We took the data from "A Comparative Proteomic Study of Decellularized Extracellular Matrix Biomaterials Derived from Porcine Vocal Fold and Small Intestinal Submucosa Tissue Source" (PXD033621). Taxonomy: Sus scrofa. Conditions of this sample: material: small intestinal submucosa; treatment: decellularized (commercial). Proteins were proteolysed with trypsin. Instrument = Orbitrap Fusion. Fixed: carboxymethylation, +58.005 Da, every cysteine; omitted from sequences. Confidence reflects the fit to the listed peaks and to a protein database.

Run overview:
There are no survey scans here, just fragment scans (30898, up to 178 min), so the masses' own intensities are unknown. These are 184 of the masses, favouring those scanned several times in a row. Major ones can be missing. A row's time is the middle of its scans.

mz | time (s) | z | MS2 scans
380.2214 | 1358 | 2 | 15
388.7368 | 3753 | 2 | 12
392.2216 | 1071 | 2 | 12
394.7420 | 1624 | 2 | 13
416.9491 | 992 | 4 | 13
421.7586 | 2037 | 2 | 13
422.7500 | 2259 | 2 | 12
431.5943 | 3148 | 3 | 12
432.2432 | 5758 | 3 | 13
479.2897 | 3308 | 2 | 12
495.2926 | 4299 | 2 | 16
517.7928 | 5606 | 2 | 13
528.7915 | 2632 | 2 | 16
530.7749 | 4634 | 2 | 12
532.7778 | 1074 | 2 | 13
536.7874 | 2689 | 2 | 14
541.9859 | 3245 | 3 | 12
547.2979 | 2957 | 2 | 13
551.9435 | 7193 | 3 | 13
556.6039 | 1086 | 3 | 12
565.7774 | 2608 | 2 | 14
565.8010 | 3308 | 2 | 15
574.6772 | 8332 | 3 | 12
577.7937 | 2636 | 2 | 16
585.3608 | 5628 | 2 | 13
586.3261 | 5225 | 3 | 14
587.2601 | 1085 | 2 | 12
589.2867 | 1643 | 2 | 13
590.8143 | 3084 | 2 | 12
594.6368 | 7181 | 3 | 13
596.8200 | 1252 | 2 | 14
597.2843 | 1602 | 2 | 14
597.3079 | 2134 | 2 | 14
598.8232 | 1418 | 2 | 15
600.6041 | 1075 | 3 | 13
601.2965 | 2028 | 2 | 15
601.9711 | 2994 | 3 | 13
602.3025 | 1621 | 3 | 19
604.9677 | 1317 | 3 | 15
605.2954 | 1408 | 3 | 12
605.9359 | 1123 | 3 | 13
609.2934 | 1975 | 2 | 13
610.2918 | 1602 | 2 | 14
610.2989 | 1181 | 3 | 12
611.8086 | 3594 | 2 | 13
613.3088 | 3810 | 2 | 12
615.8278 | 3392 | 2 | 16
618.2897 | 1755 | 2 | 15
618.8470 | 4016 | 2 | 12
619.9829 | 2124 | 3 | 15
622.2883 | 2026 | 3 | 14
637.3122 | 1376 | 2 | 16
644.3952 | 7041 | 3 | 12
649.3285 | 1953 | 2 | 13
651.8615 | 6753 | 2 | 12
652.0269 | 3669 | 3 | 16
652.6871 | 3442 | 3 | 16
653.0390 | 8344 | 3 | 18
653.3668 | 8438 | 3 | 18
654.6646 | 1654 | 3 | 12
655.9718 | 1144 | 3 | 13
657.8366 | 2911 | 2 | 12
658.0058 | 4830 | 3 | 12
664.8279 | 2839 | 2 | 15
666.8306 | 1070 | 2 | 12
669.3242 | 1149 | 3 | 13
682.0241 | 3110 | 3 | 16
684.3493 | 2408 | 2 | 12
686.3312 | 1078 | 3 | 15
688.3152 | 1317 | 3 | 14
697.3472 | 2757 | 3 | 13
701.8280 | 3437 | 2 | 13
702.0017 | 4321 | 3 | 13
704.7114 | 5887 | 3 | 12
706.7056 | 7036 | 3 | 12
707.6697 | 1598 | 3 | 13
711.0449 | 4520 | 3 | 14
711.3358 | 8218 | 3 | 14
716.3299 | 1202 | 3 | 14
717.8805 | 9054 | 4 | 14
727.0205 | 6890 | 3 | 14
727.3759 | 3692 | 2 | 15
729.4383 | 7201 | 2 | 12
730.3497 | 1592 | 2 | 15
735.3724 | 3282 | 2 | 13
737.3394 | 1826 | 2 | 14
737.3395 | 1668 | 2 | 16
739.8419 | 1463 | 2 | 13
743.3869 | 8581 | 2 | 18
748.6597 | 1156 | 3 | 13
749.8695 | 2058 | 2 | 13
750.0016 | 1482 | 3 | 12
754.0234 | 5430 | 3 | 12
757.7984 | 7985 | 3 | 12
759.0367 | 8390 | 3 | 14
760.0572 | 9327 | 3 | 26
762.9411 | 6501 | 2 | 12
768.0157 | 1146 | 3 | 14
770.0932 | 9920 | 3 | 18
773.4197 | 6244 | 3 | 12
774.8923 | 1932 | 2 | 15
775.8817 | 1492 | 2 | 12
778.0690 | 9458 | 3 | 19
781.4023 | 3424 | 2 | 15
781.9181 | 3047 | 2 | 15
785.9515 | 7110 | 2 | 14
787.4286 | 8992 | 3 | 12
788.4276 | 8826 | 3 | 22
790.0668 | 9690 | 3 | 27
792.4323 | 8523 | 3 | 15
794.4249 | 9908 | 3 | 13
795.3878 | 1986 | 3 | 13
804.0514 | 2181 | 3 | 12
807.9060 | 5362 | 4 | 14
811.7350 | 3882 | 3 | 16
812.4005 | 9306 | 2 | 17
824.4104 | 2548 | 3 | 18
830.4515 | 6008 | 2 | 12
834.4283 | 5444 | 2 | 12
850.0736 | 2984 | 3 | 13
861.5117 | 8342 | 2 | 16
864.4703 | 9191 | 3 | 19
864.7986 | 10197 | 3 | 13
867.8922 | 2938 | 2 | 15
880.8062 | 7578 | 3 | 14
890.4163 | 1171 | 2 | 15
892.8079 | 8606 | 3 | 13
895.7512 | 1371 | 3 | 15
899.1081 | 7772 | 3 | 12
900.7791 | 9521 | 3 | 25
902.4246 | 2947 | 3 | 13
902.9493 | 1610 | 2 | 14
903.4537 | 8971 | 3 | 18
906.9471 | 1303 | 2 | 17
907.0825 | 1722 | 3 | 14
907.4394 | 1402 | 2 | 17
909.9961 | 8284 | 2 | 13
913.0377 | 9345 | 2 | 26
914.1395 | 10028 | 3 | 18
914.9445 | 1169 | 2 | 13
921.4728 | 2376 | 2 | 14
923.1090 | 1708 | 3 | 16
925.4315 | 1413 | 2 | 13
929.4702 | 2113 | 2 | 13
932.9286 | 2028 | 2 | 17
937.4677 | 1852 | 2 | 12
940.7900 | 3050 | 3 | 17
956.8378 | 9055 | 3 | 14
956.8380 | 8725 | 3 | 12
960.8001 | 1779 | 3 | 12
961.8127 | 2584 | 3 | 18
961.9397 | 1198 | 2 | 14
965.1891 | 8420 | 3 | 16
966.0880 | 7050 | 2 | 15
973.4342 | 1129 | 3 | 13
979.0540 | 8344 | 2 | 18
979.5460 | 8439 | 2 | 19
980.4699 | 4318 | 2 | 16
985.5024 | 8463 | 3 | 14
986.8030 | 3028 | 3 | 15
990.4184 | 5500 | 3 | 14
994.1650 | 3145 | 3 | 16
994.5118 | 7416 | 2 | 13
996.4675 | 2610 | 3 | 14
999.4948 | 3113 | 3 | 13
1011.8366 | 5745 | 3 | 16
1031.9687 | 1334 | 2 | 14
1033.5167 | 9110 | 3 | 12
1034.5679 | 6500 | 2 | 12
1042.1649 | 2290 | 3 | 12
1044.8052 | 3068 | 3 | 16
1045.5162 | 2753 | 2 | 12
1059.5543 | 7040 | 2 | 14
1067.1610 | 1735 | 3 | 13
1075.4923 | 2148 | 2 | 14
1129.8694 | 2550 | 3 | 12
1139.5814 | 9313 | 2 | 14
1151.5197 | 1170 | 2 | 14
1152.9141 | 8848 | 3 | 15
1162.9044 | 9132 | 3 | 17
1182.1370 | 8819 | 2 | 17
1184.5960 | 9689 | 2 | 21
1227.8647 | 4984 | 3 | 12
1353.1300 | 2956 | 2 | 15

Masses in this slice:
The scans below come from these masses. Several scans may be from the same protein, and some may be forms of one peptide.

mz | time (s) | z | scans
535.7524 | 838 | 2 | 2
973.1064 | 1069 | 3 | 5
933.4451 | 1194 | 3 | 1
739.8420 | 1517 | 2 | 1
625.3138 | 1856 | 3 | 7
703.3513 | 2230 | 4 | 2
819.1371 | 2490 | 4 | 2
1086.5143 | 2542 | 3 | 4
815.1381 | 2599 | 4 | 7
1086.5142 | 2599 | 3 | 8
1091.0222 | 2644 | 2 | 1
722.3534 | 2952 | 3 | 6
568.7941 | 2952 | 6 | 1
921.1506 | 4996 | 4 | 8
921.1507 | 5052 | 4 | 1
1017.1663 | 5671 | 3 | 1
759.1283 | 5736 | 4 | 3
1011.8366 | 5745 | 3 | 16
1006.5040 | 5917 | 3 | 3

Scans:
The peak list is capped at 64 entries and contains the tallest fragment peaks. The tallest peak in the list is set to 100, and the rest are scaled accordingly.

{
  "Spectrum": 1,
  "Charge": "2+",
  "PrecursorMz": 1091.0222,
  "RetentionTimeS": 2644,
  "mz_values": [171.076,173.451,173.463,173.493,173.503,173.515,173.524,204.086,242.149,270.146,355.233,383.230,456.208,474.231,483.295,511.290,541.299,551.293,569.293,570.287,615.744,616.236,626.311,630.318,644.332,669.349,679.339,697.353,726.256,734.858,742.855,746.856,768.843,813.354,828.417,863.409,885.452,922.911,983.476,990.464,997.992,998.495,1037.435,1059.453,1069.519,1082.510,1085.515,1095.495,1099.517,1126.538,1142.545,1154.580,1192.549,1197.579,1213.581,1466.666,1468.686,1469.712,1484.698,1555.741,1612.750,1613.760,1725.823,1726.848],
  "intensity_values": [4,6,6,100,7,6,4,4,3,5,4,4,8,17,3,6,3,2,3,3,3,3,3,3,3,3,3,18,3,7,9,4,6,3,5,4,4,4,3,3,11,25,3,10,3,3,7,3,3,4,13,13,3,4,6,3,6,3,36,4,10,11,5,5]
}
ID: GEP(ox)GVLGAP(ox)GTAGP(ox)SGPSGLP(ox)GER
Estimated probability: 70%
Source protein: Collagen type I alpha 2 chain (COL1A2, A0A8W4FM91), if the peptide is right
Labelled peaks: 1484.70 is y16, 998.50 is y22²⁺+i, 697.35 is b8, 474.23 is y4, 1142.55 is y12, 997.99 is y22²⁺, 1613.76 is y18+i, 1612.75 is y18, 742.86 is y16²⁺, 456.21 is b5, 1085.52 is y11, 1213.58 is y13, 511.29 is int P(ox)GVLGA, 1725.82 is y19, 270.15 is int P(ox)GV, 828.42 is y8, 885.45 is y9, 863.41 is y19²⁺, 383.23 is int P(ox)GVL, 1555.74 is y17, 569.29 is b6, 1082.51 is precursor-NH3²⁺, 626.31 is b7, 679.34 is b8-H2O, 570.29 is y5-NH3, 541.30 is a6, 644.33 is y6, 242.15 is int LGA, 1466.67 is y16-H2O, 551.29 is b6-H2O

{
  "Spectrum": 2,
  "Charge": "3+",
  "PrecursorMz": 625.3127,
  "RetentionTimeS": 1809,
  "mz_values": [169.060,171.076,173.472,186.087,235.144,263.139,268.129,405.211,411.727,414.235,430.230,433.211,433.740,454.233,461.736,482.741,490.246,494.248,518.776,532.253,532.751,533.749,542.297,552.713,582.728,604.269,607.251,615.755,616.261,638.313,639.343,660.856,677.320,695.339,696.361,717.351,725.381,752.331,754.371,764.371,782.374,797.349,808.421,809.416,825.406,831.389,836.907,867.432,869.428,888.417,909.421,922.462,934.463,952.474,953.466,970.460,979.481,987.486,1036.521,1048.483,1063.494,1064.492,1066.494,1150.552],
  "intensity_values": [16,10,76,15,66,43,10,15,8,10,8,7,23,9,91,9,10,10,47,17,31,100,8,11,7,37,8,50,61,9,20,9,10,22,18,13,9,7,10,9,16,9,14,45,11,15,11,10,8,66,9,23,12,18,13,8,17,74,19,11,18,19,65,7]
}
ID: IGP(ox)P(ox)GPSGISGP(ox)P(ox)GPP(ox)GPAGK
Estimated probability: 50%
Alternative assignments: IGPP(ox)GP(ox)SGISGP(ox)P(ox)GPP(ox)GPAGK (15%)
Source protein: Collagen type I alpha 2 chain (COL1A2, A0A8W4FM91), if the peptide is right
Labelled peaks (top candidate): 461.74 is y10²⁺, 809.42 is y9, 263.14 is y6-NH3²⁺, 922.46 is y10, 695.34 is b8, 639.34 is y7, 696.36 is y8, 952.47 is b11, 979.48 is y11, 405.21 is y9²⁺, 808.42 is b9, 934.46 is b11-H2O, 490.25 is y11²⁺, 677.32 is b8-H2O, 268.13 is int P(ox)GP, 638.31 is b7, 454.23 is b5, 542.30 is y6

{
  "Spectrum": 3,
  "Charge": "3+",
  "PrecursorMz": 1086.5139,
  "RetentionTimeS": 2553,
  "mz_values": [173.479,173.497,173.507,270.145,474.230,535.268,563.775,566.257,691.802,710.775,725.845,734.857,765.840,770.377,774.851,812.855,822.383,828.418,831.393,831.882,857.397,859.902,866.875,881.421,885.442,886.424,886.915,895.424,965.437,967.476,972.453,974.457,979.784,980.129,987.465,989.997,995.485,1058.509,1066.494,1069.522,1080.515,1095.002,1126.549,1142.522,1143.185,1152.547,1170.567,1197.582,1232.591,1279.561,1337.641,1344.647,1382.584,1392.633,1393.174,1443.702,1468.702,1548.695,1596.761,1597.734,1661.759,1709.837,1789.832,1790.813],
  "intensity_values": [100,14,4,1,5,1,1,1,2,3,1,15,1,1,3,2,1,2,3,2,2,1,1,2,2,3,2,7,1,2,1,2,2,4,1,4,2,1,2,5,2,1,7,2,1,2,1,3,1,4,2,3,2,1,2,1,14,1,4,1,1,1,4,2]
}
ID: GPSGPP(ox)GP(ox)DGNKGEP(ox)GVLGAP(ox)GTAGPSGPSGLP(ox)GER
Estimated probability: 30%
Source protein: Collagen type I alpha 2 chain (COL1A2, A0A8W4FM91), if the peptide is right
Labelled peaks: 734.86 is y16²⁺, 1468.70 is y16, 895.42 is b20²⁺, 1126.55 is y12, 474.23 is y4, 1069.52 is y11, 1279.56 is b14, 1789.83 is b20, 990.00 is y22²⁺, 1596.76 is y18, 1197.58 is y13, 774.85 is b17²⁺, 831.39 is b18²⁺, 886.42 is b20-H2O²⁺, 1337.64 is y15-H2O, 828.42 is y8, 1080.52 is precursor-H2O³⁺, 885.44 is y9, 886.92 is b20-NH3²⁺, 1066.49 is b24²⁺, 1232.59 is y27²⁺, 725.85 is y16-H2O²⁺, 770.38 is y17²⁺, 566.26 is b7, 563.78 is y12²⁺, 535.27 is y11²⁺, 1661.76 is b18, 1392.63 is b32²⁺, 765.84 is b17-H2O²⁺, 1709.84 is y19, 822.38 is b18-H2O²⁺, 1548.70 is b17, 859.90 is b19²⁺, 1095.00 is b25²⁺, 270.15 is int P(ox)GV

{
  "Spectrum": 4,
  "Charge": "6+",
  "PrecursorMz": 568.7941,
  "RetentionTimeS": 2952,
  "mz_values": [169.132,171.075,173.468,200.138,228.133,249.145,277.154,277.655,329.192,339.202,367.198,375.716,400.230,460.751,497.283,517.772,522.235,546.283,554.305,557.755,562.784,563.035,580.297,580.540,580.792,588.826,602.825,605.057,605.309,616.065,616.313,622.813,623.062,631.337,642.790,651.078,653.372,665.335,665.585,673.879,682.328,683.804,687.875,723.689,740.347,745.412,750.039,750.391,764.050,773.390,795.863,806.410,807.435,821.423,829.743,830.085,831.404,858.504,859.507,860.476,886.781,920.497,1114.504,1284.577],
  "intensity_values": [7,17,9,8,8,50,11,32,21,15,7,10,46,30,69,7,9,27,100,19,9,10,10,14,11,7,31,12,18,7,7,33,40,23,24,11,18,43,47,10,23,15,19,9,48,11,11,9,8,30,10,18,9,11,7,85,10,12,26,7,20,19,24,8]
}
ID: no confident match

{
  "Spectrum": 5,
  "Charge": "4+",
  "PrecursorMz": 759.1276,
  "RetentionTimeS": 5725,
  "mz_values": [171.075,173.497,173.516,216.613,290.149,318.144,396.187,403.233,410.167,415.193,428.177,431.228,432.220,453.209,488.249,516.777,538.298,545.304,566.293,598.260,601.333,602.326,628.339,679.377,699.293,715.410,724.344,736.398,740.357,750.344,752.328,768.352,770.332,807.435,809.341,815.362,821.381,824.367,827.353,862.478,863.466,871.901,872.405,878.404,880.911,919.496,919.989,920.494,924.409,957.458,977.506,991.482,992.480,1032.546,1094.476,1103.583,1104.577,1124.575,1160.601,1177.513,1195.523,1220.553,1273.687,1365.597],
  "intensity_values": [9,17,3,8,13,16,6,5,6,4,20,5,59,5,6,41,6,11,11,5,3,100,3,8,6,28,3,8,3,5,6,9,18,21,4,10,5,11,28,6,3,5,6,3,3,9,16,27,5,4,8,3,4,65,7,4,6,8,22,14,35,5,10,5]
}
ID: GPSGEP(ox)GTAGPP(ox)GTP(ox)GPQGILGAP(ox)GFLGLP(ox)GSR
Estimated probability: 70%
Source protein: Collagen type I alpha 2 chain (COL1A2, A0A8W4FM91), if the peptide is right
Labelled peaks: 602.33 is y6, 1032.55 is y10, 432.22 is y4, 516.78 is y10²⁺, 1195.52 is b14, 827.35 is b10, 715.41 is y7, 920.49 is y19²⁺+i, 1160.60 is y12, 428.18 is b5, 770.33 is b9, 919.99 is y19²⁺, 318.14 is int P(ox)GF, 1177.51 is b14-H2O, 545.30 is y5, 566.29 is int P(ox)GPQGI, 1273.69 is y13, 919.50 is y9, 171.08 is int P(ox)G, 216.61 is y4²⁺, 1094.48 is b13, 699.29 is b8, 862.48 is y8, 410.17 is b5-H2O, 396.19 is int P(ox)GPQ, 488.25 is int P(ox)GFLG, 431.23 is int P(ox)GFL, 1365.60 is b16, 924.41 is b11, 453.21 is int P(ox)GPQG, 415.19 is y4-NH3, 1103.58 is y11, 809.34 is b10-H2O, 628.34 is y13-H2O²⁺, 863.47 is y18²⁺, 601.33 is int P(ox)GFLGL

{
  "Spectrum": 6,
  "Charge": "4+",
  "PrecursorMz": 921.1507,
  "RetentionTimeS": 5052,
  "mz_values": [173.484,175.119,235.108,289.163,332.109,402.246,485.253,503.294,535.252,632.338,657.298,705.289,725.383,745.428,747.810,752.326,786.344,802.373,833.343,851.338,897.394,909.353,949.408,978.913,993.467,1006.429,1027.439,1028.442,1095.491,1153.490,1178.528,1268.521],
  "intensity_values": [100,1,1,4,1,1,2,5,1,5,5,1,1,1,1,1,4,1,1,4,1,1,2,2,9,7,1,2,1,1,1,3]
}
ID: GSQGSQGPAGP(ox)P(ox)GPP(ox)GPPGPP(ox)GPSGGGYDFGYEGDFYR
Estimated probability: 10%
Alternative assignments: GSQGSQGPAGP(ox)P(ox)GPPGPP(ox)GPP(ox)GPSGGGYDFGYEGDFYR (10%); GSQGSQGP(ox)AGPP(ox)GPP(ox)GPPGPP(ox)GPSGGGYDFGYEGDFYR (5%); GSQGSQGP(ox)AGPP(ox)GPPGPP(ox)GPP(ox)GPSGGGYDFGYEGDFYR (5%)
Source protein: Collagen type I alpha 2 chain (COL1A2, A0A8W4FM91), if the peptide is right
Labelled peaks (top candidate): 1006.43 is y8, 657.30 is y5, 786.34 is y6, 1268.52 is y10, 949.41 is y7, 485.25 is y3, 978.91 is y18²⁺, 1153.49 is y9, 1027.44 is y19²⁺, 175.12 is y1, 752.33 is b9-H2O

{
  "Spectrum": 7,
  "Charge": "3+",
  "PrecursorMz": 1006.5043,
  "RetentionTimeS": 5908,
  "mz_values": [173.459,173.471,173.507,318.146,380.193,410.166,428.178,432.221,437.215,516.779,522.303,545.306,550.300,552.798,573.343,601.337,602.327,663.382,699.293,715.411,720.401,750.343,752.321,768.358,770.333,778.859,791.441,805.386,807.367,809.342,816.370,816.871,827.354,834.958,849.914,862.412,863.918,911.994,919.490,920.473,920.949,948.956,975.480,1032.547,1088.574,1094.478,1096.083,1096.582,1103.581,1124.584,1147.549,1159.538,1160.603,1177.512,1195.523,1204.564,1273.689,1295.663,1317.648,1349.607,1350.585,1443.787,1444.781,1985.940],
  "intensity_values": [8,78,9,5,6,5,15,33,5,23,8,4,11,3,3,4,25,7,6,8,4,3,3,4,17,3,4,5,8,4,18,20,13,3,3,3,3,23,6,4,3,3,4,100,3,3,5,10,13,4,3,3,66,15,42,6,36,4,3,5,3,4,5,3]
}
ID: GPSGEP(ox)GTAGPP(ox)GTPGPQGILGAP(ox)GFLGLP(ox)GSR
Estimated probability: 65%
Source protein: Collagen type I alpha 2 chain (COL1A2, A0A8W4FM91), if the peptide is right
Labelled peaks: 1032.55 is y10, 1160.60 is y12, 1195.52 is b14, 1273.69 is y13, 432.22 is y4, 602.33 is y6, 516.78 is y10²⁺, 911.99 is y19²⁺, 770.33 is b9, 428.18 is b5, 1177.51 is b14-H2O, 827.35 is b10, 1103.58 is y11, 550.30 is int PGPQGI, 1096.58 is y23²⁺+i, 715.41 is y7, 919.49 is y9, 699.29 is b8, 380.19 is int PGPQ, 1096.08 is y23²⁺, 318.15 is int P(ox)GF, 1444.78 is y15+i, 1349.61 is b16, 437.22 is int PGPQG, 410.17 is b5-H2O, 1124.58 is y24²⁺, 1443.79 is y15, 601.34 is int P(ox)GFLGL, 545.31 is y5, 1295.66 is y28²⁺, 809.34 is b10-H2O, 1985.94 is b23, 1094.48 is b13, 752.32 is b9-H2O, 834.96 is y17²⁺

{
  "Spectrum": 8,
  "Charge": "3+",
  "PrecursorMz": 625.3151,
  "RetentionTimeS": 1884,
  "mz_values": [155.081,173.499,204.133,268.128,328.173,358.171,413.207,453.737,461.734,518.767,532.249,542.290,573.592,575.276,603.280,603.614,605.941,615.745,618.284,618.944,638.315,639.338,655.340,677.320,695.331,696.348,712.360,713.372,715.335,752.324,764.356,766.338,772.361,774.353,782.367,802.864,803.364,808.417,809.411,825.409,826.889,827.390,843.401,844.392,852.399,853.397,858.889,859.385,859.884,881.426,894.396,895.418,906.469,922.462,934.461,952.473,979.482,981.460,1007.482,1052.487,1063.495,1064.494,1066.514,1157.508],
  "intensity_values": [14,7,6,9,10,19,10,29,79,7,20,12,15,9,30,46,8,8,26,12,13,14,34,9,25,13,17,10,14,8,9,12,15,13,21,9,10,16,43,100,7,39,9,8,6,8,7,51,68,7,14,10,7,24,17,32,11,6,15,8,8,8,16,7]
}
ID: IGPP(ox)GP(ox)SGISGPP(ox)GP(ox)P(ox)GPAGK
Estimated probability: 30%
Alternative assignments: IGP(ox)P(ox)GPSGISGPP(ox)GP(ox)P(ox)GPAGK (30%)
Source protein: Collagen type I alpha 2 chain (COL1A2, A0A8W4FM91), if the peptide is right
Labelled peaks (top candidate): 825.41 is y9, 461.73 is y10²⁺, 655.34 is y7, 952.47 is b11, 695.33 is b8, 922.46 is y10, 712.36 is y8, 934.46 is b11-H2O, 1066.51 is y12, 808.42 is b9, 638.32 is b7, 542.29 is y6, 979.48 is y11, 413.21 is y9²⁺, 328.17 is y7²⁺, 677.32 is b8-H2O, 268.13 is int GPP(ox), 843.40 is y19-H2O²⁺, 204.13 is y2

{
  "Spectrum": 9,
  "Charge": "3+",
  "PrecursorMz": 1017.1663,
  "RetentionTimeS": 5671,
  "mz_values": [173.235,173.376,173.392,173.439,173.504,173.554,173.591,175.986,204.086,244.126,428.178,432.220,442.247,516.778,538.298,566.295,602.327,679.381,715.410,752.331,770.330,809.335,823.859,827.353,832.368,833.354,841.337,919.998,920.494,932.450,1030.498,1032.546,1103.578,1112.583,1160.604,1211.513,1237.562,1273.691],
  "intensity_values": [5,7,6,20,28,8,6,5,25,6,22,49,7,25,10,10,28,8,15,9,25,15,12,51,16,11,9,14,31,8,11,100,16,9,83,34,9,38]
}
ID: GPSGEP(ox)GTAGP(ox)P(ox)GTP(ox)GPQGILGAP(ox)GFLGLP(ox)GSR
Estimated probability: 35%
Source protein: Collagen type I alpha 2 chain (COL1A2, A0A8W4FM91), if the peptide is right
Labelled peaks: 1032.55 is y10, 1160.60 is y12, 827.35 is b10, 432.22 is y4, 1273.69 is y13, 1211.51 is b14, 920.49 is y19²⁺+i, 602.33 is y6, 516.78 is y10²⁺, 770.33 is b9, 428.18 is b5, 1103.58 is y11, 715.41 is y7, 809.34 is b10-H2O, 920.00 is y19²⁺, 566.30 is int P(ox)GPQGI

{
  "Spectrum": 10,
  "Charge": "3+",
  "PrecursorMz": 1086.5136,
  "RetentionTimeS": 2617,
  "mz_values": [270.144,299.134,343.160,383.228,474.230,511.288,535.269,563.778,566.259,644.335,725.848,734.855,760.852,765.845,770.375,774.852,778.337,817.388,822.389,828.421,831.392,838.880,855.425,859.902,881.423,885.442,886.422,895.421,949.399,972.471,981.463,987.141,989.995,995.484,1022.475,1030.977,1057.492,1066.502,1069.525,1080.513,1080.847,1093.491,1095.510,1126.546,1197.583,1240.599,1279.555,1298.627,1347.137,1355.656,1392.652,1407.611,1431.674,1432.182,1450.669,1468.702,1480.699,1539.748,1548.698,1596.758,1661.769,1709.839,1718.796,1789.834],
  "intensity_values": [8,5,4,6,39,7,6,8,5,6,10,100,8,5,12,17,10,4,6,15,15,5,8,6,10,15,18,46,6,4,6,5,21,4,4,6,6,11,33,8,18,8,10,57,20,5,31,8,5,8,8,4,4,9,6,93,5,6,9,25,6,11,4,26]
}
ID: GPSGPP(ox)GP(ox)DGNKGEP(ox)GVLGAP(ox)GTAGPSGPSGLP(ox)GER
Estimated probability: 40%
Source protein: Collagen type I alpha 2 chain (COL1A2, A0A8W4FM91), if the peptide is right
Labelled peaks: 734.86 is y16²⁺, 1468.70 is y16, 1126.55 is y12, 895.42 is b20²⁺, 474.23 is y4, 1069.53 is y11, 1279.56 is b14, 1789.83 is b20, 1596.76 is y18, 990.00 is y22²⁺, 1197.58 is y13, 1080.85 is precursor-NH3³⁺, 886.42 is b20-H2O²⁺, 774.85 is b17²⁺, 828.42 is y8, 831.39 is b18²⁺, 885.44 is y9, 770.38 is y17²⁺, 1709.84 is y19, 1066.50 is b24²⁺, 725.85 is y16-H2O²⁺, 1432.18 is y31²⁺+i, 1548.70 is b17, 1298.63 is y14, 1392.65 is b32²⁺, 1093.49 is b12, 1080.51 is precursor-H2O³⁺, 1355.66 is y15, 563.78 is y12²⁺, 855.43 is y19²⁺, 270.14 is int P(ox)GV, 511.29 is int P(ox)GVLGA, 1057.49 is b24-H2O²⁺, 1030.98 is b23²⁺, 383.23 is int P(ox)GVL, 1661.77 is b18, 859.90 is b19²⁺, 1539.75 is y17, 822.39 is b18-H2O²⁺, 535.27 is y11²⁺, 644.34 is y6, 765.85 is b17-H2O²⁺, 566.26 is b7, 299.13 is b4, 1718.80 is b19, 343.16 is int AP(ox)GT, 1431.67 is y31²⁺, 972.47 is y10

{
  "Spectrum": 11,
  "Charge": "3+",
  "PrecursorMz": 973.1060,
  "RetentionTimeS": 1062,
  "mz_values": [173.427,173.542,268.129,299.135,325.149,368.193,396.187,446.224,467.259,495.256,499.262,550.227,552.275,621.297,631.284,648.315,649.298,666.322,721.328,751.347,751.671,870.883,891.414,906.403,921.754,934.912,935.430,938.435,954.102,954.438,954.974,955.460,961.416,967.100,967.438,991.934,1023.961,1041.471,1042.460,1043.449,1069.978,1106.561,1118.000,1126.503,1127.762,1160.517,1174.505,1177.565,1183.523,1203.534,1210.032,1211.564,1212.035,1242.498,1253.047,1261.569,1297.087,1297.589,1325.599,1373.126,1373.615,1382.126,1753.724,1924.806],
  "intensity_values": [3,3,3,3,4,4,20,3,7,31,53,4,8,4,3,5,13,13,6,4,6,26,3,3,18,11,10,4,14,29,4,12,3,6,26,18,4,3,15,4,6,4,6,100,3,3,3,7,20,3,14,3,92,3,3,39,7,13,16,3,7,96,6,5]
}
ID: GPP(ox)GAVGNP(ox)GVNGAP(ox)GEAGRDGNP(ox)GSDGPP(ox)GR
Estimated probability: 70%
Source protein: Collagen type I alpha 2 chain (COL1A2, A0A8W4FM91), if the peptide is right
Labelled peaks: 1126.50 is y24²⁺, 1382.13 is y30²⁺, 1212.04 is y26²⁺, 499.26 is y5, 1261.57 is y27²⁺, 495.26 is b6, 954.44 is y31³⁺+i, 870.88 is y18²⁺, 967.44 is precursor-NH3³⁺, 396.19 is b5, 1183.52 is y25²⁺, 991.93 is y21²⁺, 921.75 is y30³⁺, 1325.60 is y29²⁺, 1042.46 is y11, 954.10 is y31³⁺, 1210.03 is b27²⁺, 666.32 is b8, 1297.59 is y28²⁺+i, 649.30 is b8-NH3, 934.91 is y20²⁺, 552.28 is b7, 1373.62 is y30-NH3²⁺, 467.26 is a6, 1297.09 is y28²⁺, 1177.57 is b14, 1069.98 is y23²⁺, 721.33 is y15²⁺, 1118.00 is y24-NH3²⁺, 967.10 is precursor-H2O³⁺, 648.32 is b8-H2O, 938.44 is b21²⁺, 1023.96 is b23²⁺, 368.19 is a5, 325.15 is b4, 906.40 is y19²⁺, 1373.13 is y30-H2O²⁺, 1203.53 is y26-NH3²⁺, 1041.47 is y22²⁺, 1253.05 is y27-NH3²⁺, 299.14 is y6-NH3²⁺, 268.13 is b3

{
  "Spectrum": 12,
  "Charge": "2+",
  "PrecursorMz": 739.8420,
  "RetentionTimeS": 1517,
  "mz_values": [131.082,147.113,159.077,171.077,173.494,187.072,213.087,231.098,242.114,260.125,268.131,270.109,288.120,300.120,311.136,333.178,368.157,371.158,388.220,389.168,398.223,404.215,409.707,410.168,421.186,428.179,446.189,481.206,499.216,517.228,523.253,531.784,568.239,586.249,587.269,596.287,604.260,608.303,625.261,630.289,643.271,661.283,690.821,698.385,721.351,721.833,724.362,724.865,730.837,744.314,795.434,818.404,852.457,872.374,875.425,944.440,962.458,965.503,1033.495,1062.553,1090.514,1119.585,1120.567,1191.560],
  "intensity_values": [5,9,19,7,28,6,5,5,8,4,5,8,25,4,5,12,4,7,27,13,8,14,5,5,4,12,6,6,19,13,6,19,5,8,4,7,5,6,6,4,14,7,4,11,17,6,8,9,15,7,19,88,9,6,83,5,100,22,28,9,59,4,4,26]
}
ID: TGETGASGPP(ox)GFAGEK
Estimated probability: 90%
Source protein: Collagen type I alpha 2 chain (COL1A2, A0A8W4FM91)
Labelled peaks: 962.46 is y10, 818.40 is y8, 875.43 is y9, 1090.51 is y12, 1033.50 is y11, 1191.56 is y13, 288.12 is b3, 159.08 is b2, 499.22 is b6-H2O, 721.35 is y7, 730.84 is precursor-H2O²⁺, 643.27 is b8-H2O, 404.22 is y4, 517.23 is b6, 389.17 is b4, 333.18 is y3, 428.18 is b5-H2O, 147.11 is y1, 270.11 is b3-H2O, 586.25 is b7-H2O, 242.11 is int SGP, 371.16 is b4-H2O, 171.08 is int P(ox)G, 661.28 is b8, 596.29 is y13²⁺, 446.19 is b5, 608.30 is y6, 187.07 is int GE, 231.10 is int ET, 944.44 is y10-H2O, 409.71 is y8²⁺, 213.09 is int ET-H2O, 131.08 is a2, 268.13 is int GPP(ox), 604.26 is b7, 260.13 is a3

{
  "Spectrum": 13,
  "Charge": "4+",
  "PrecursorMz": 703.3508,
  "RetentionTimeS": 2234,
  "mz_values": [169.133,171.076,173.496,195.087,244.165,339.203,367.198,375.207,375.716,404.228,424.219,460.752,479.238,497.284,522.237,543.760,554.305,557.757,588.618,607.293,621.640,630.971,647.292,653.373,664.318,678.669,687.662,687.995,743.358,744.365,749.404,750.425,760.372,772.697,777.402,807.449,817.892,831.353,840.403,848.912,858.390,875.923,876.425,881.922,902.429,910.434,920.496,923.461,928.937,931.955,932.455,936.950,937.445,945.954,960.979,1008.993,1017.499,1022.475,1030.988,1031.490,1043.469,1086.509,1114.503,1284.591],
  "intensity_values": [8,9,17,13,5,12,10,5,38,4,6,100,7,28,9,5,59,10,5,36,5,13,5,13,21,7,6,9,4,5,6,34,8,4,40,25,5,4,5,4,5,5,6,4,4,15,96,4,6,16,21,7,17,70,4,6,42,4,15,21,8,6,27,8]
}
ID: GHNGLQGLP(ox)GLAGHHGDQGAP(ox)GPVGPAGPR
Estimated probability: 90%
Source protein: Collagen type I alpha 2 chain (COL1A2, A0A8W4FM91)
Labelled peaks: 460.75 is y10²⁺, 920.50 is y10, 945.95 is b20²⁺, 554.31 is y6, 1017.50 is y22²⁺, 777.40 is b8, 375.72 is y8²⁺, 607.29 is b6, 750.43 is y8, 497.28 is y5, 807.45 is y9, 1031.49 is b22²⁺+i, 664.32 is b7, 937.45 is b20-NH3²⁺, 910.43 is b19²⁺, 1030.99 is b22²⁺, 653.37 is y7, 195.09 is b2, 630.97 is b20³⁺, 367.20 is int P(ox)GPV, 171.08 is int P(ox)G, 688.00 is b22³⁺+i, 936.95 is b20-H2O²⁺, 479.24 is b5, 678.67 is y22³⁺, 876.43 is y19²⁺+i, 424.22 is int P(ox)GPVG, 1008.99 is y22-NH3²⁺, 687.66 is b22³⁺, 749.40 is a8, 840.40 is y18²⁺, 875.92 is y19²⁺, 647.29 is b7-NH3, 817.89 is b17²⁺, 881.92 is b18²⁺, 923.46 is y20-H2O²⁺, 404.23 is y9²⁺, 743.36 is y16²⁺, 960.98 is y21²⁺, 1022.48 is b22-NH3²⁺

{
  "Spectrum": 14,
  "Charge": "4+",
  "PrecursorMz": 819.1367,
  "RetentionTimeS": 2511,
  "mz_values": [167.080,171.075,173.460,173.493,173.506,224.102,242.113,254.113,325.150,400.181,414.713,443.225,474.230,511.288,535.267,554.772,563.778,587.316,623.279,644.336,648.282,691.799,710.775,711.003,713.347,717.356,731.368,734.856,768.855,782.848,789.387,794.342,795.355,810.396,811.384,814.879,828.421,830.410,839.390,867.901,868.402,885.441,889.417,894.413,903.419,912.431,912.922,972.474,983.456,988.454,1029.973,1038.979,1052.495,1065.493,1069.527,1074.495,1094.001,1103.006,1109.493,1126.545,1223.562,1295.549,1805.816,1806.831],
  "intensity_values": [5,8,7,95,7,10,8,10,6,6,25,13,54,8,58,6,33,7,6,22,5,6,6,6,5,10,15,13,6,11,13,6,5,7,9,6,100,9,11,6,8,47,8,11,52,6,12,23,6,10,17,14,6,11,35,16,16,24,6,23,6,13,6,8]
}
ID: GPSGP(ox)P(ox)GP(ox)DGNKGEP(ox)GVLGAP(ox)GTAGPSGPSGLP(ox)GER
Estimated probability: 45%
Alternative assignments: GP(ox)SGP(ox)P(ox)GPDGNKGEP(ox)GVLGAP(ox)GTAGPSGPSGLP(ox)GER (10%); GP(ox)SGPP(ox)GP(ox)DGNKGEP(ox)GVLGAP(ox)GTAGPSGPSGLP(ox)GER (10%)
Source protein: Collagen type I alpha 2 chain (COL1A2, A0A8W4FM91), if the peptide is right
Labelled peaks (top candidate): 828.42 is y8, 535.27 is y11²⁺, 474.23 is y4, 903.42 is b20²⁺, 885.44 is y9, 1069.53 is y11, 563.78 is y12²⁺, 414.71 is y8²⁺, 1103.01 is b25²⁺, 972.47 is y10, 1126.55 is y12, 644.34 is y6, 1029.97 is b23-H2O²⁺, 1074.50 is b24²⁺, 1094.00 is b25-H2O²⁺, 731.37 is y7, 1038.98 is b23²⁺, 443.23 is y9²⁺, 1295.55 is b14, 734.86 is y16²⁺, 839.39 is b18²⁺, 1065.49 is b24-H2O²⁺, 894.41 is b20-H2O²⁺, 782.85 is b17²⁺, 224.10 is b3-H2O, 988.45 is b22²⁺, 242.11 is b3, 171.08 is int GP(ox), 868.40 is b19²⁺+i, 511.29 is int P(ox)GVLGA, 1806.83 is b20+i, 587.32 is y5, 1805.82 is b20, 867.90 is b19²⁺, 1109.49 is b12, 1052.50 is y11-NH3, 554.77 is y12-H2O²⁺, 814.88 is precursor-NH3⁴⁺, 400.18 is int P(ox)GTAG, 1223.56 is b28²⁺, 648.28 is b14²⁺

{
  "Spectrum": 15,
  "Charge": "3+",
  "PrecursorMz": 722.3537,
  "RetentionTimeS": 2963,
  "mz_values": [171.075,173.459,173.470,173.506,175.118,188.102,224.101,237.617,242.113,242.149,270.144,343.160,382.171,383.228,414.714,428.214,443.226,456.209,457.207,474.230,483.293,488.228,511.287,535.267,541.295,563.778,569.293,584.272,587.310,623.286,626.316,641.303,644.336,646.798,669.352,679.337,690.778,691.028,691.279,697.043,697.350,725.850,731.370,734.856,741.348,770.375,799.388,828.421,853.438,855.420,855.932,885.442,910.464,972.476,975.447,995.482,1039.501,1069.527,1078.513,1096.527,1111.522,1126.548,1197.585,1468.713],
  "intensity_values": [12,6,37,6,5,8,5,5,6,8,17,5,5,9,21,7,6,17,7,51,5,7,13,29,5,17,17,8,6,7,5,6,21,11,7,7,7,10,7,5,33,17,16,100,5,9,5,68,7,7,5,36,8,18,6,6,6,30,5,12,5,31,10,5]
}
ID: GEP(ox)GVLGAP(ox)GTAGPSGPSGLP(ox)GER
Estimated probability: 70%
Source protein: Collagen type I alpha 2 chain (COL1A2, A0A8W4FM91), if the peptide is right
Labelled peaks: 734.86 is y16²⁺, 828.42 is y8, 474.23 is y4, 885.44 is y9, 697.35 is b8, 1126.55 is y12, 1069.53 is y11, 535.27 is y11²⁺, 644.34 is y6, 414.71 is y8²⁺, 972.48 is y10, 569.29 is b6, 456.21 is b5, 270.14 is int P(ox)GV, 563.78 is y12²⁺, 725.85 is y16-H2O²⁺, 731.37 is y7, 511.29 is int P(ox)GVLGA, 171.08 is int P(ox)G, 1096.53 is b13, 1197.59 is y13, 383.23 is int P(ox)GVL, 770.38 is y17²⁺, 242.15 is int LGA, 457.21 is y4-NH3, 855.42 is y19²⁺, 669.35 is a8, 679.34 is b8-H2O, 428.21 is a5, 1039.50 is b12, 242.11 is int GAP(ox), 587.31 is y5, 443.23 is y9²⁺, 641.30 is y14-NH3²⁺, 1468.71 is y16, 343.16 is int AP(ox)GT, 175.12 is y1, 626.32 is b7, 541.30 is a6, 1078.51 is b13-H2O, 237.62 is y4²⁺

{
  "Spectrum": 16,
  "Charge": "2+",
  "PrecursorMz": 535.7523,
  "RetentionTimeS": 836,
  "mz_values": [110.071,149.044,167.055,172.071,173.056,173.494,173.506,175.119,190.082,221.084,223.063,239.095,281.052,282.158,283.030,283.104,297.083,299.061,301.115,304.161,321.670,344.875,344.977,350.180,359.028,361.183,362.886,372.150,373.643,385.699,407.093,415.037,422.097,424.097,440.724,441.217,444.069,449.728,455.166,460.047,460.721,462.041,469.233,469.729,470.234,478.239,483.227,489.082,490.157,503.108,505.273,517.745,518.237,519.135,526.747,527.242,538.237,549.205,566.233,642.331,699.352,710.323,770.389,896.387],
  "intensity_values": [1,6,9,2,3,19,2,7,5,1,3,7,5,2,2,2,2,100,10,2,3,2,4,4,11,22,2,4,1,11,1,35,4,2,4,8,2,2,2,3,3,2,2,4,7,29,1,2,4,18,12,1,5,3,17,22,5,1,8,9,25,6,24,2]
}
ID: unknown

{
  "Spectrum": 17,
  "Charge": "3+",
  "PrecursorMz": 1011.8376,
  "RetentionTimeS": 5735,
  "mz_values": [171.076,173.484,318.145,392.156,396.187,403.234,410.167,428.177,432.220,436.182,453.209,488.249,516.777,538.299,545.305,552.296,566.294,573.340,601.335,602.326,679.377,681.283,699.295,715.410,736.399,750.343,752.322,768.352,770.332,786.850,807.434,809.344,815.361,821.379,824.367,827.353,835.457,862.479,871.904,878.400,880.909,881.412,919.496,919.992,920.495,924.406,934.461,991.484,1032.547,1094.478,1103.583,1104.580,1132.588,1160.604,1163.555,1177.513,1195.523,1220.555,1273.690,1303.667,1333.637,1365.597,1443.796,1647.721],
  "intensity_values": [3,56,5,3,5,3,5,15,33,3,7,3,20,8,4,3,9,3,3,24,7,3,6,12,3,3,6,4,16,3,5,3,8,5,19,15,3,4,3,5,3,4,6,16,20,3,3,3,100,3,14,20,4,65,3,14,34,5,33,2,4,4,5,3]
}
ID: GPSGEP(ox)GTAGPP(ox)GTP(ox)GPQGILGAP(ox)GFLGLP(ox)GSR
Estimated probability: 70%
Source protein: Collagen type I alpha 2 chain (COL1A2, A0A8W4FM91), if the peptide is right
Labelled peaks: 1032.55 is y10, 1160.60 is y12, 1195.52 is b14, 432.22 is y4, 1273.69 is y13, 602.33 is y6, 516.78 is y10²⁺, 920.50 is y19²⁺+i, 770.33 is b9, 919.99 is y19²⁺, 428.18 is b5, 827.35 is b10, 1103.58 is y11, 1177.51 is b14-H2O, 715.41 is y7, 566.29 is int P(ox)GPQGI, 453.21 is int P(ox)GPQG, 699.30 is b8, 752.32 is b9-H2O, 919.50 is y9, 396.19 is int P(ox)GPQ, 318.15 is int P(ox)GF, 1443.80 is y15, 410.17 is b5-H2O, 1365.60 is b16, 862.48 is y8, 545.31 is y5, 1132.59 is y24²⁺, 601.34 is int P(ox)GFLGL, 1094.48 is b13, 809.34 is b10-H2O, 1647.72 is b19, 552.30 is y11²⁺, 924.41 is b11, 171.08 is int P(ox)G, 488.25 is int P(ox)GFLG, 681.28 is b8-H2O, 1303.67 is y28²⁺

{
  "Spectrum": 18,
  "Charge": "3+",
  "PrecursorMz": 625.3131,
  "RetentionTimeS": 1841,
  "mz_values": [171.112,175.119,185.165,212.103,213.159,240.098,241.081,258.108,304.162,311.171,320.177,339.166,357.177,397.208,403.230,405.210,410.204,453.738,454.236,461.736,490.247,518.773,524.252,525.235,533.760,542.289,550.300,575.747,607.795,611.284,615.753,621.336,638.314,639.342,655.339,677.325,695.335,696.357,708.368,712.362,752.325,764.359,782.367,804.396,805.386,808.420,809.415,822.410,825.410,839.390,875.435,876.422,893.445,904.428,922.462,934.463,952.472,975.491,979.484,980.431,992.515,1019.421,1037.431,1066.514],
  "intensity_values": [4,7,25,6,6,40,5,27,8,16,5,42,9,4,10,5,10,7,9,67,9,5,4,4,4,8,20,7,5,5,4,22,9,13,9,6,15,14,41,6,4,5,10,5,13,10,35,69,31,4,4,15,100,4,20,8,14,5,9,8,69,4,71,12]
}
ID: IGP(ox)P(ox)GPSGISGP(ox)P(ox)GPP(ox)GPAGK
Estimated probability: 60%
Alternative assignments: IGPP(ox)GP(ox)SGISGP(ox)P(ox)GPP(ox)GPAGK (5%)
Source protein: Collagen type I alpha 2 chain (COL1A2, A0A8W4FM91), if the peptide is right
Labelled peaks (top candidate): 461.74 is y10²⁺, 339.17 is int P(ox)GPA, 240.10 is int SGP(ox)-H2O, 809.42 is y9, 258.11 is int SGP(ox), 922.46 is y10, 695.34 is b8, 952.47 is b11, 639.34 is y7, 1066.51 is y12, 808.42 is b9, 490.25 is y11²⁺, 979.48 is y11, 638.31 is b7, 934.46 is b11-H2O, 542.29 is y6, 677.33 is b8-H2O, 405.21 is y9²⁺, 320.18 is y7²⁺, 533.76 is y12²⁺, 171.11 is b2, 397.21 is b4

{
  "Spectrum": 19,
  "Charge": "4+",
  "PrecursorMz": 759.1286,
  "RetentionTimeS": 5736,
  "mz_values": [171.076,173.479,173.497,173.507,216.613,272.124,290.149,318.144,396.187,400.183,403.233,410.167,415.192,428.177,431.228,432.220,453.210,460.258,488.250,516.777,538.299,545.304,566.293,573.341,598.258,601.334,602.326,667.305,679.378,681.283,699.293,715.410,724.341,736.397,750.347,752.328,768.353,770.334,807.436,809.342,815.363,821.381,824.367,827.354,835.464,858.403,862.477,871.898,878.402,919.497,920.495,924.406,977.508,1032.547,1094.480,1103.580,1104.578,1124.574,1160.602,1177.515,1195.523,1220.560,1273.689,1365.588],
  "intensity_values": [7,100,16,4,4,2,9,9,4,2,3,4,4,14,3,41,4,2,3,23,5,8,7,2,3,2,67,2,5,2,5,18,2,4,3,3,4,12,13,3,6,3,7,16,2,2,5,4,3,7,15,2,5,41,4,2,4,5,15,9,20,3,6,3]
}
ID: GPSGEP(ox)GTAGPP(ox)GTP(ox)GPQGILGAP(ox)GFLGLP(ox)GSR
Estimated probability: 70%
Source protein: Collagen type I alpha 2 chain (COL1A2, A0A8W4FM91), if the peptide is right
Labelled peaks: 602.33 is y6, 1032.55 is y10, 432.22 is y4, 516.78 is y10²⁺, 1195.52 is b14, 715.41 is y7, 827.35 is b10, 1160.60 is y12, 428.18 is b5, 770.33 is b9, 1177.52 is b14-H2O, 318.14 is int P(ox)GF, 545.30 is y5, 566.29 is int P(ox)GPQGI, 919.50 is y9, 171.08 is int P(ox)G, 1273.69 is y13, 699.29 is b8, 862.48 is y8, 216.61 is y4²⁺, 396.19 is int P(ox)GPQ, 410.17 is b5-H2O, 453.21 is int P(ox)GPQG, 1094.48 is b13, 415.19 is y4-NH3, 752.33 is b9-H2O, 488.25 is int P(ox)GFLG, 1365.59 is b16, 809.34 is b10-H2O, 431.23 is int P(ox)GFL, 601.33 is int P(ox)GFLGL, 400.18 is a5, 460.26 is y9²⁺, 681.28 is b8-H2O, 1103.58 is y11, 924.41 is b11, 272.12 is int P(ox)GT

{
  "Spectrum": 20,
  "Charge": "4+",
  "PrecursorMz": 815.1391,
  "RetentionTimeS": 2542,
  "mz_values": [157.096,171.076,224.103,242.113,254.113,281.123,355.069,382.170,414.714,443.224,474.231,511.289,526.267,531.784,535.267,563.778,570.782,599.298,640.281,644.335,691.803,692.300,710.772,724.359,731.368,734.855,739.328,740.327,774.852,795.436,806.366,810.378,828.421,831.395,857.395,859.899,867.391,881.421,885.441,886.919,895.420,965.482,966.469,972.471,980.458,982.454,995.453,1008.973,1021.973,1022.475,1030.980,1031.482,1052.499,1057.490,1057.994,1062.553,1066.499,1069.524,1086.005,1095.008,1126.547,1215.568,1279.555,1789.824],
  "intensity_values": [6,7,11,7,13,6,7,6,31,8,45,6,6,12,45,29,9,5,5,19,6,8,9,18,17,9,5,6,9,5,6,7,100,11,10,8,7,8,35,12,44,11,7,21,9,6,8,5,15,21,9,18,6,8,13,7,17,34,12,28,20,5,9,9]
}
ID: GPSGP(ox)P(ox)GPDGNKGEP(ox)GVLGAP(ox)GTAGPSGPSGLP(ox)GER
Estimated probability: 15%
Alternative assignments: GPSGPP(ox)GP(ox)DGNKGEP(ox)GVLGAP(ox)GTAGPSGPSGLP(ox)GER (15%)
Source protein: Collagen type I alpha 2 chain (COL1A2, A0A8W4FM91), if the peptide is right
Labelled peaks (top candidate): 828.42 is y8, 474.23 is y4, 535.27 is y11²⁺, 895.42 is b20²⁺, 885.44 is y9, 1069.52 is y11, 414.71 is y8²⁺, 563.78 is y12²⁺, 1095.01 is b25²⁺, 1022.48 is b23-NH3²⁺, 972.47 is y10, 1126.55 is y12, 644.34 is y6, 1031.48 is b23²⁺+i, 731.37 is y7, 1066.50 is b24²⁺, 1021.97 is b23-H2O²⁺, 1057.99 is b24-NH3²⁺, 1086.01 is b25-H2O²⁺, 224.10 is b3-H2O, 831.40 is b18²⁺, 1279.56 is b14, 774.85 is b17²⁺, 734.86 is y16²⁺, 1030.98 is b23²⁺, 980.46 is b22²⁺, 1789.82 is b20, 1057.49 is b24-H2O²⁺, 859.90 is b19²⁺, 443.22 is y9²⁺, 242.11 is b3, 171.08 is int GP(ox), 1052.50 is y11-NH3, 511.29 is int P(ox)GVLGA, 157.10 is int GV, 526.27 is y11-H2O²⁺, 281.12 is b4-H2O, 1215.57 is b28²⁺, 640.28 is b14²⁺, 599.30 is y13²⁺

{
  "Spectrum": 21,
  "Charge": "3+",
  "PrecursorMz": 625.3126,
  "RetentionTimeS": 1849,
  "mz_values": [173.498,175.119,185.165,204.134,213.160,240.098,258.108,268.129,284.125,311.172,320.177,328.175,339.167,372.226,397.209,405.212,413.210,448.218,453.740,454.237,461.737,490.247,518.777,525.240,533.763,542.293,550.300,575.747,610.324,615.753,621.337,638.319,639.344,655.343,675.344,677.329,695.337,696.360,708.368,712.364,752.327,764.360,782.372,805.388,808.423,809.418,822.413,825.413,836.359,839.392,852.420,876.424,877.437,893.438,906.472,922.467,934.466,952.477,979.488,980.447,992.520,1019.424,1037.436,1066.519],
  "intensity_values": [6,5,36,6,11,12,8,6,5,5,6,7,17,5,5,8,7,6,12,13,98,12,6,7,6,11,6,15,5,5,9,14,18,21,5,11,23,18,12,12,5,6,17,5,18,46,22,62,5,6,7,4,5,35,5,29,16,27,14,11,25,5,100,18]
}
ID: IGP(ox)P(ox)GPSGISGPP(ox)GP(ox)P(ox)GPAGK
Estimated probability: 40%
Alternative assignments: IGP(ox)P(ox)GPSGISGP(ox)P(ox)GPP(ox)GPAGK (20%); IGPP(ox)GP(ox)SGISGPP(ox)GP(ox)P(ox)GPAGK (5%)
Source protein: Collagen type I alpha 2 chain (COL1A2, A0A8W4FM91), if the peptide is right
Labelled peaks (top candidate): 461.74 is y10²⁺, 825.41 is y9, 922.47 is y10, 952.48 is b11, 695.34 is b8, 655.34 is y7, 808.42 is b9, 1066.52 is y12, 339.17 is int P(ox)GPA, 934.47 is b11-H2O, 638.32 is b7, 979.49 is y11, 712.36 is y8, 490.25 is y11²⁺, 542.29 is y6, 677.33 is b8-H2O, 852.42 is y19²⁺, 413.21 is y9²⁺, 328.18 is y7²⁺, 204.13 is y2, 533.76 is y12²⁺, 268.13 is int P(ox)GP, 610.32 is a7, 877.44 is b10-H2O, 284.13 is int GP(ox)P(ox), 397.21 is b4, 372.23 is y4

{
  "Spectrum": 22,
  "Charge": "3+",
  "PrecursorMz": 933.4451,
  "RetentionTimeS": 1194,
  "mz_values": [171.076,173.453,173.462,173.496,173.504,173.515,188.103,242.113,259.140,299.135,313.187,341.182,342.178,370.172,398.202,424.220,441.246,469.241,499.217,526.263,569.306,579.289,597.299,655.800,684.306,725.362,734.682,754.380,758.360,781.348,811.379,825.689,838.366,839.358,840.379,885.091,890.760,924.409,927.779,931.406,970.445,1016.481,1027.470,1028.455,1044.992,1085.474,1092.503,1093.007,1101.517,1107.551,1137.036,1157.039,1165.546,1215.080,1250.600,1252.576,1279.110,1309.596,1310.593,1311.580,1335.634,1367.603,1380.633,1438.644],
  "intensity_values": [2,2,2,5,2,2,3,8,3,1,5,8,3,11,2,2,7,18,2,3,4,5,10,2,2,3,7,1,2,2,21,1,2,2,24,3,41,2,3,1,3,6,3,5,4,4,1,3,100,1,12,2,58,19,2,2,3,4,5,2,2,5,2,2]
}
ID: GAP(ox)GAVGAP(ox)GPAGANGDRGEAGPAGP(ox)AGP(ox)AGPR
Estimated probability: 10%
Alternative assignments: GAP(ox)GAVGAP(ox)GPAGANGDRGEAGPAGP(ox)AGPAGP(ox)R (10%); GAP(ox)GAVGAP(ox)GPAGANGDRGEAGPAGPAGP(ox)AGP(ox)R (10%)
Source protein: Collagen type I alpha 2 chain (COL1A2, A0A8W4FM91), if the peptide is right
Labelled peaks (top candidate): 1101.52 is y25²⁺, 1165.55 is y27²⁺, 890.76 is y31³⁺, 811.38 is y18²⁺, 1215.08 is y28²⁺, 469.24 is b6, 1137.04 is y26²⁺, 370.17 is b5, 597.30 is b8, 341.18 is int P(ox)GAV, 242.11 is b3, 441.25 is a6, 1016.48 is y23²⁺, 579.29 is b8-H2O, 1044.99 is y24²⁺, 569.31 is a8, 1279.11 is y30²⁺, 1093.01 is y25-NH3²⁺, 526.26 is b7, 725.36 is y16²⁺, 342.18 is a5, 1250.60 is y29²⁺, 171.08 is int P(ox)G, 398.20 is int P(ox)GAVG, 1335.63 is y31²⁺, 1157.04 is y27-NH3²⁺, 1092.50 is y25-H2O²⁺, 1107.55 is y13, 299.14 is b4, 754.38 is y8

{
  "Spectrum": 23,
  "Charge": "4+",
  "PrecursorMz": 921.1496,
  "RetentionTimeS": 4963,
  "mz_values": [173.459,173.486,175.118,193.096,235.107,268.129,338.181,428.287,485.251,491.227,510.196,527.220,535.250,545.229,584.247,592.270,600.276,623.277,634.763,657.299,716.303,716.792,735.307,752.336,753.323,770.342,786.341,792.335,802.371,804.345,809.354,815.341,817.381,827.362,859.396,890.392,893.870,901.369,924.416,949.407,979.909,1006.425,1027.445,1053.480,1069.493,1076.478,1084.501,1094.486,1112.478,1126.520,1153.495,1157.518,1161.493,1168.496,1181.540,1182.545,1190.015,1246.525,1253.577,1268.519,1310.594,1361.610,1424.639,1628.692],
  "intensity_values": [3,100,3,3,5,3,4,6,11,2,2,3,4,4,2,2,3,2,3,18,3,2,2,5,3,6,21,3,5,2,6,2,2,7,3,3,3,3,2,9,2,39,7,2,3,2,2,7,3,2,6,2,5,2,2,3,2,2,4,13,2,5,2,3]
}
ID: GSQGSQGPAGPP(ox)GPP(ox)GPP(ox)GPP(ox)GPSGGGYDFGYEGDFYR
Estimated probability: 70%
Source protein: Collagen type I alpha 2 chain (COL1A2, A0A8W4FM91), if the peptide is right
Labelled peaks: 1006.43 is y8, 786.34 is y6, 657.30 is y5, 1268.52 is y10, 485.25 is y3, 949.41 is y7, 1094.49 is b13, 827.36 is b10, 1153.50 is y9, 809.35 is b10-H2O, 770.34 is b9, 1361.61 is b16, 752.34 is b9-H2O, 535.25 is int PP(ox)GPP(ox)G, 545.23 is b6, 338.18 is y2, 600.28 is y4, 753.32 is b9-NH3, 893.87 is y16²⁺, 527.22 is b6-H2O, 268.13 is int GPP(ox), 634.76 is y10²⁺, 175.12 is y1, 924.42 is b11, 1076.48 is b13-H2O, 584.25 is b7-H2O

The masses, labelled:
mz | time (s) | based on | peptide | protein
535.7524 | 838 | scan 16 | no label | -
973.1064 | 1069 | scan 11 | GPP(ox)GAVGNP(ox)GVNGAP(ox)GEAGRDGNP(ox)GSDGPP(ox)GR (uncertain) | COL1A2, if the peptide is right
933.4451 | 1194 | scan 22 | GAP(ox)GAVGAP(ox)GPAGANGDRGEAGPAGP(ox)AGP(ox)AGPR (only a guess) | COL1A2, if the peptide is right
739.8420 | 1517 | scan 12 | TGETGASGPP(ox)GFAGEK | COL1A2
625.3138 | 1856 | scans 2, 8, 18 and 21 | IGP(ox)P(ox)GPSGISGP(ox)P(ox)GPP(ox)GPAGK (uncertain) | COL1A2, if the peptide is right
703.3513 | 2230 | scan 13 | GHNGLQGLP(ox)GLAGHHGDQGAP(ox)GPVGPAGPR | COL1A2
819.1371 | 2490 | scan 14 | GPSGP(ox)P(ox)GP(ox)DGNKGEP(ox)GVLGAP(ox)GTAGPSGPSGLP(ox)GER (only a guess) | COL1A2, if the peptide is right
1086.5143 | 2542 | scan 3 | GPSGPP(ox)GP(ox)DGNKGEP(ox)GVLGAP(ox)GTAGPSGPSGLP(ox)GER (only a guess) | COL1A2, if the peptide is right
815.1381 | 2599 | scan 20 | GPSGP(ox)P(ox)GPDGNKGEP(ox)GVLGAP(ox)GTAGPSGPSGLP(ox)GER (only a guess) | COL1A2, if the peptide is right
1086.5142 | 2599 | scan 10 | GPSGPP(ox)GP(ox)DGNKGEP(ox)GVLGAP(ox)GTAGPSGPSGLP(ox)GER (only a guess) | COL1A2, if the peptide is right
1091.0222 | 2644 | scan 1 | GEP(ox)GVLGAP(ox)GTAGP(ox)SGPSGLP(ox)GER (uncertain) | COL1A2, if the peptide is right
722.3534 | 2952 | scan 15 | GEP(ox)GVLGAP(ox)GTAGPSGPSGLP(ox)GER (uncertain) | COL1A2, if the peptide is right
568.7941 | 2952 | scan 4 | no label | -
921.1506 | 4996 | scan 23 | GSQGSQGPAGPP(ox)GPP(ox)GPP(ox)GPP(ox)GPSGGGYDFGYEGDFYR (uncertain) | COL1A2, if the peptide is right
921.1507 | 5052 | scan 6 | GSQGSQGPAGP(ox)P(ox)GPP(ox)GPPGPP(ox)GPSGGGYDFGYEGDFYR (only a guess) | COL1A2, if the peptide is right
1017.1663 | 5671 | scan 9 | GPSGEP(ox)GTAGP(ox)P(ox)GTP(ox)GPQGILGAP(ox)GFLGLP(ox)GSR (only a guess) | COL1A2, if the peptide is right
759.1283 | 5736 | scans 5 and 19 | GPSGEP(ox)GTAGPP(ox)GTP(ox)GPQGILGAP(ox)GFLGLP(ox)GSR (uncertain) | COL1A2, if the peptide is right
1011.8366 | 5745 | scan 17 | GPSGEP(ox)GTAGPP(ox)GTP(ox)GPQGILGAP(ox)GFLGLP(ox)GSR (uncertain) | COL1A2, if the peptide is right
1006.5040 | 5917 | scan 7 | GPSGEP(ox)GTAGPP(ox)GTPGPQGILGAP(ox)GFLGLP(ox)GSR (uncertain) | COL1A2, if the peptide is right

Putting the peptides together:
- Scans 12 and 13: 2 peptides of Collagen type I alpha 2 chain (COL1A2, A0A8W4FM91). These scans cover residues 833-848 and 1026-1055 of its 1367 residues. Scans 1, 2, 3, 5, 6, 7, 8, 9, 10, 11, 14, 15, 17, 18, 19, 20, 21, 22 and 23 may belong here too.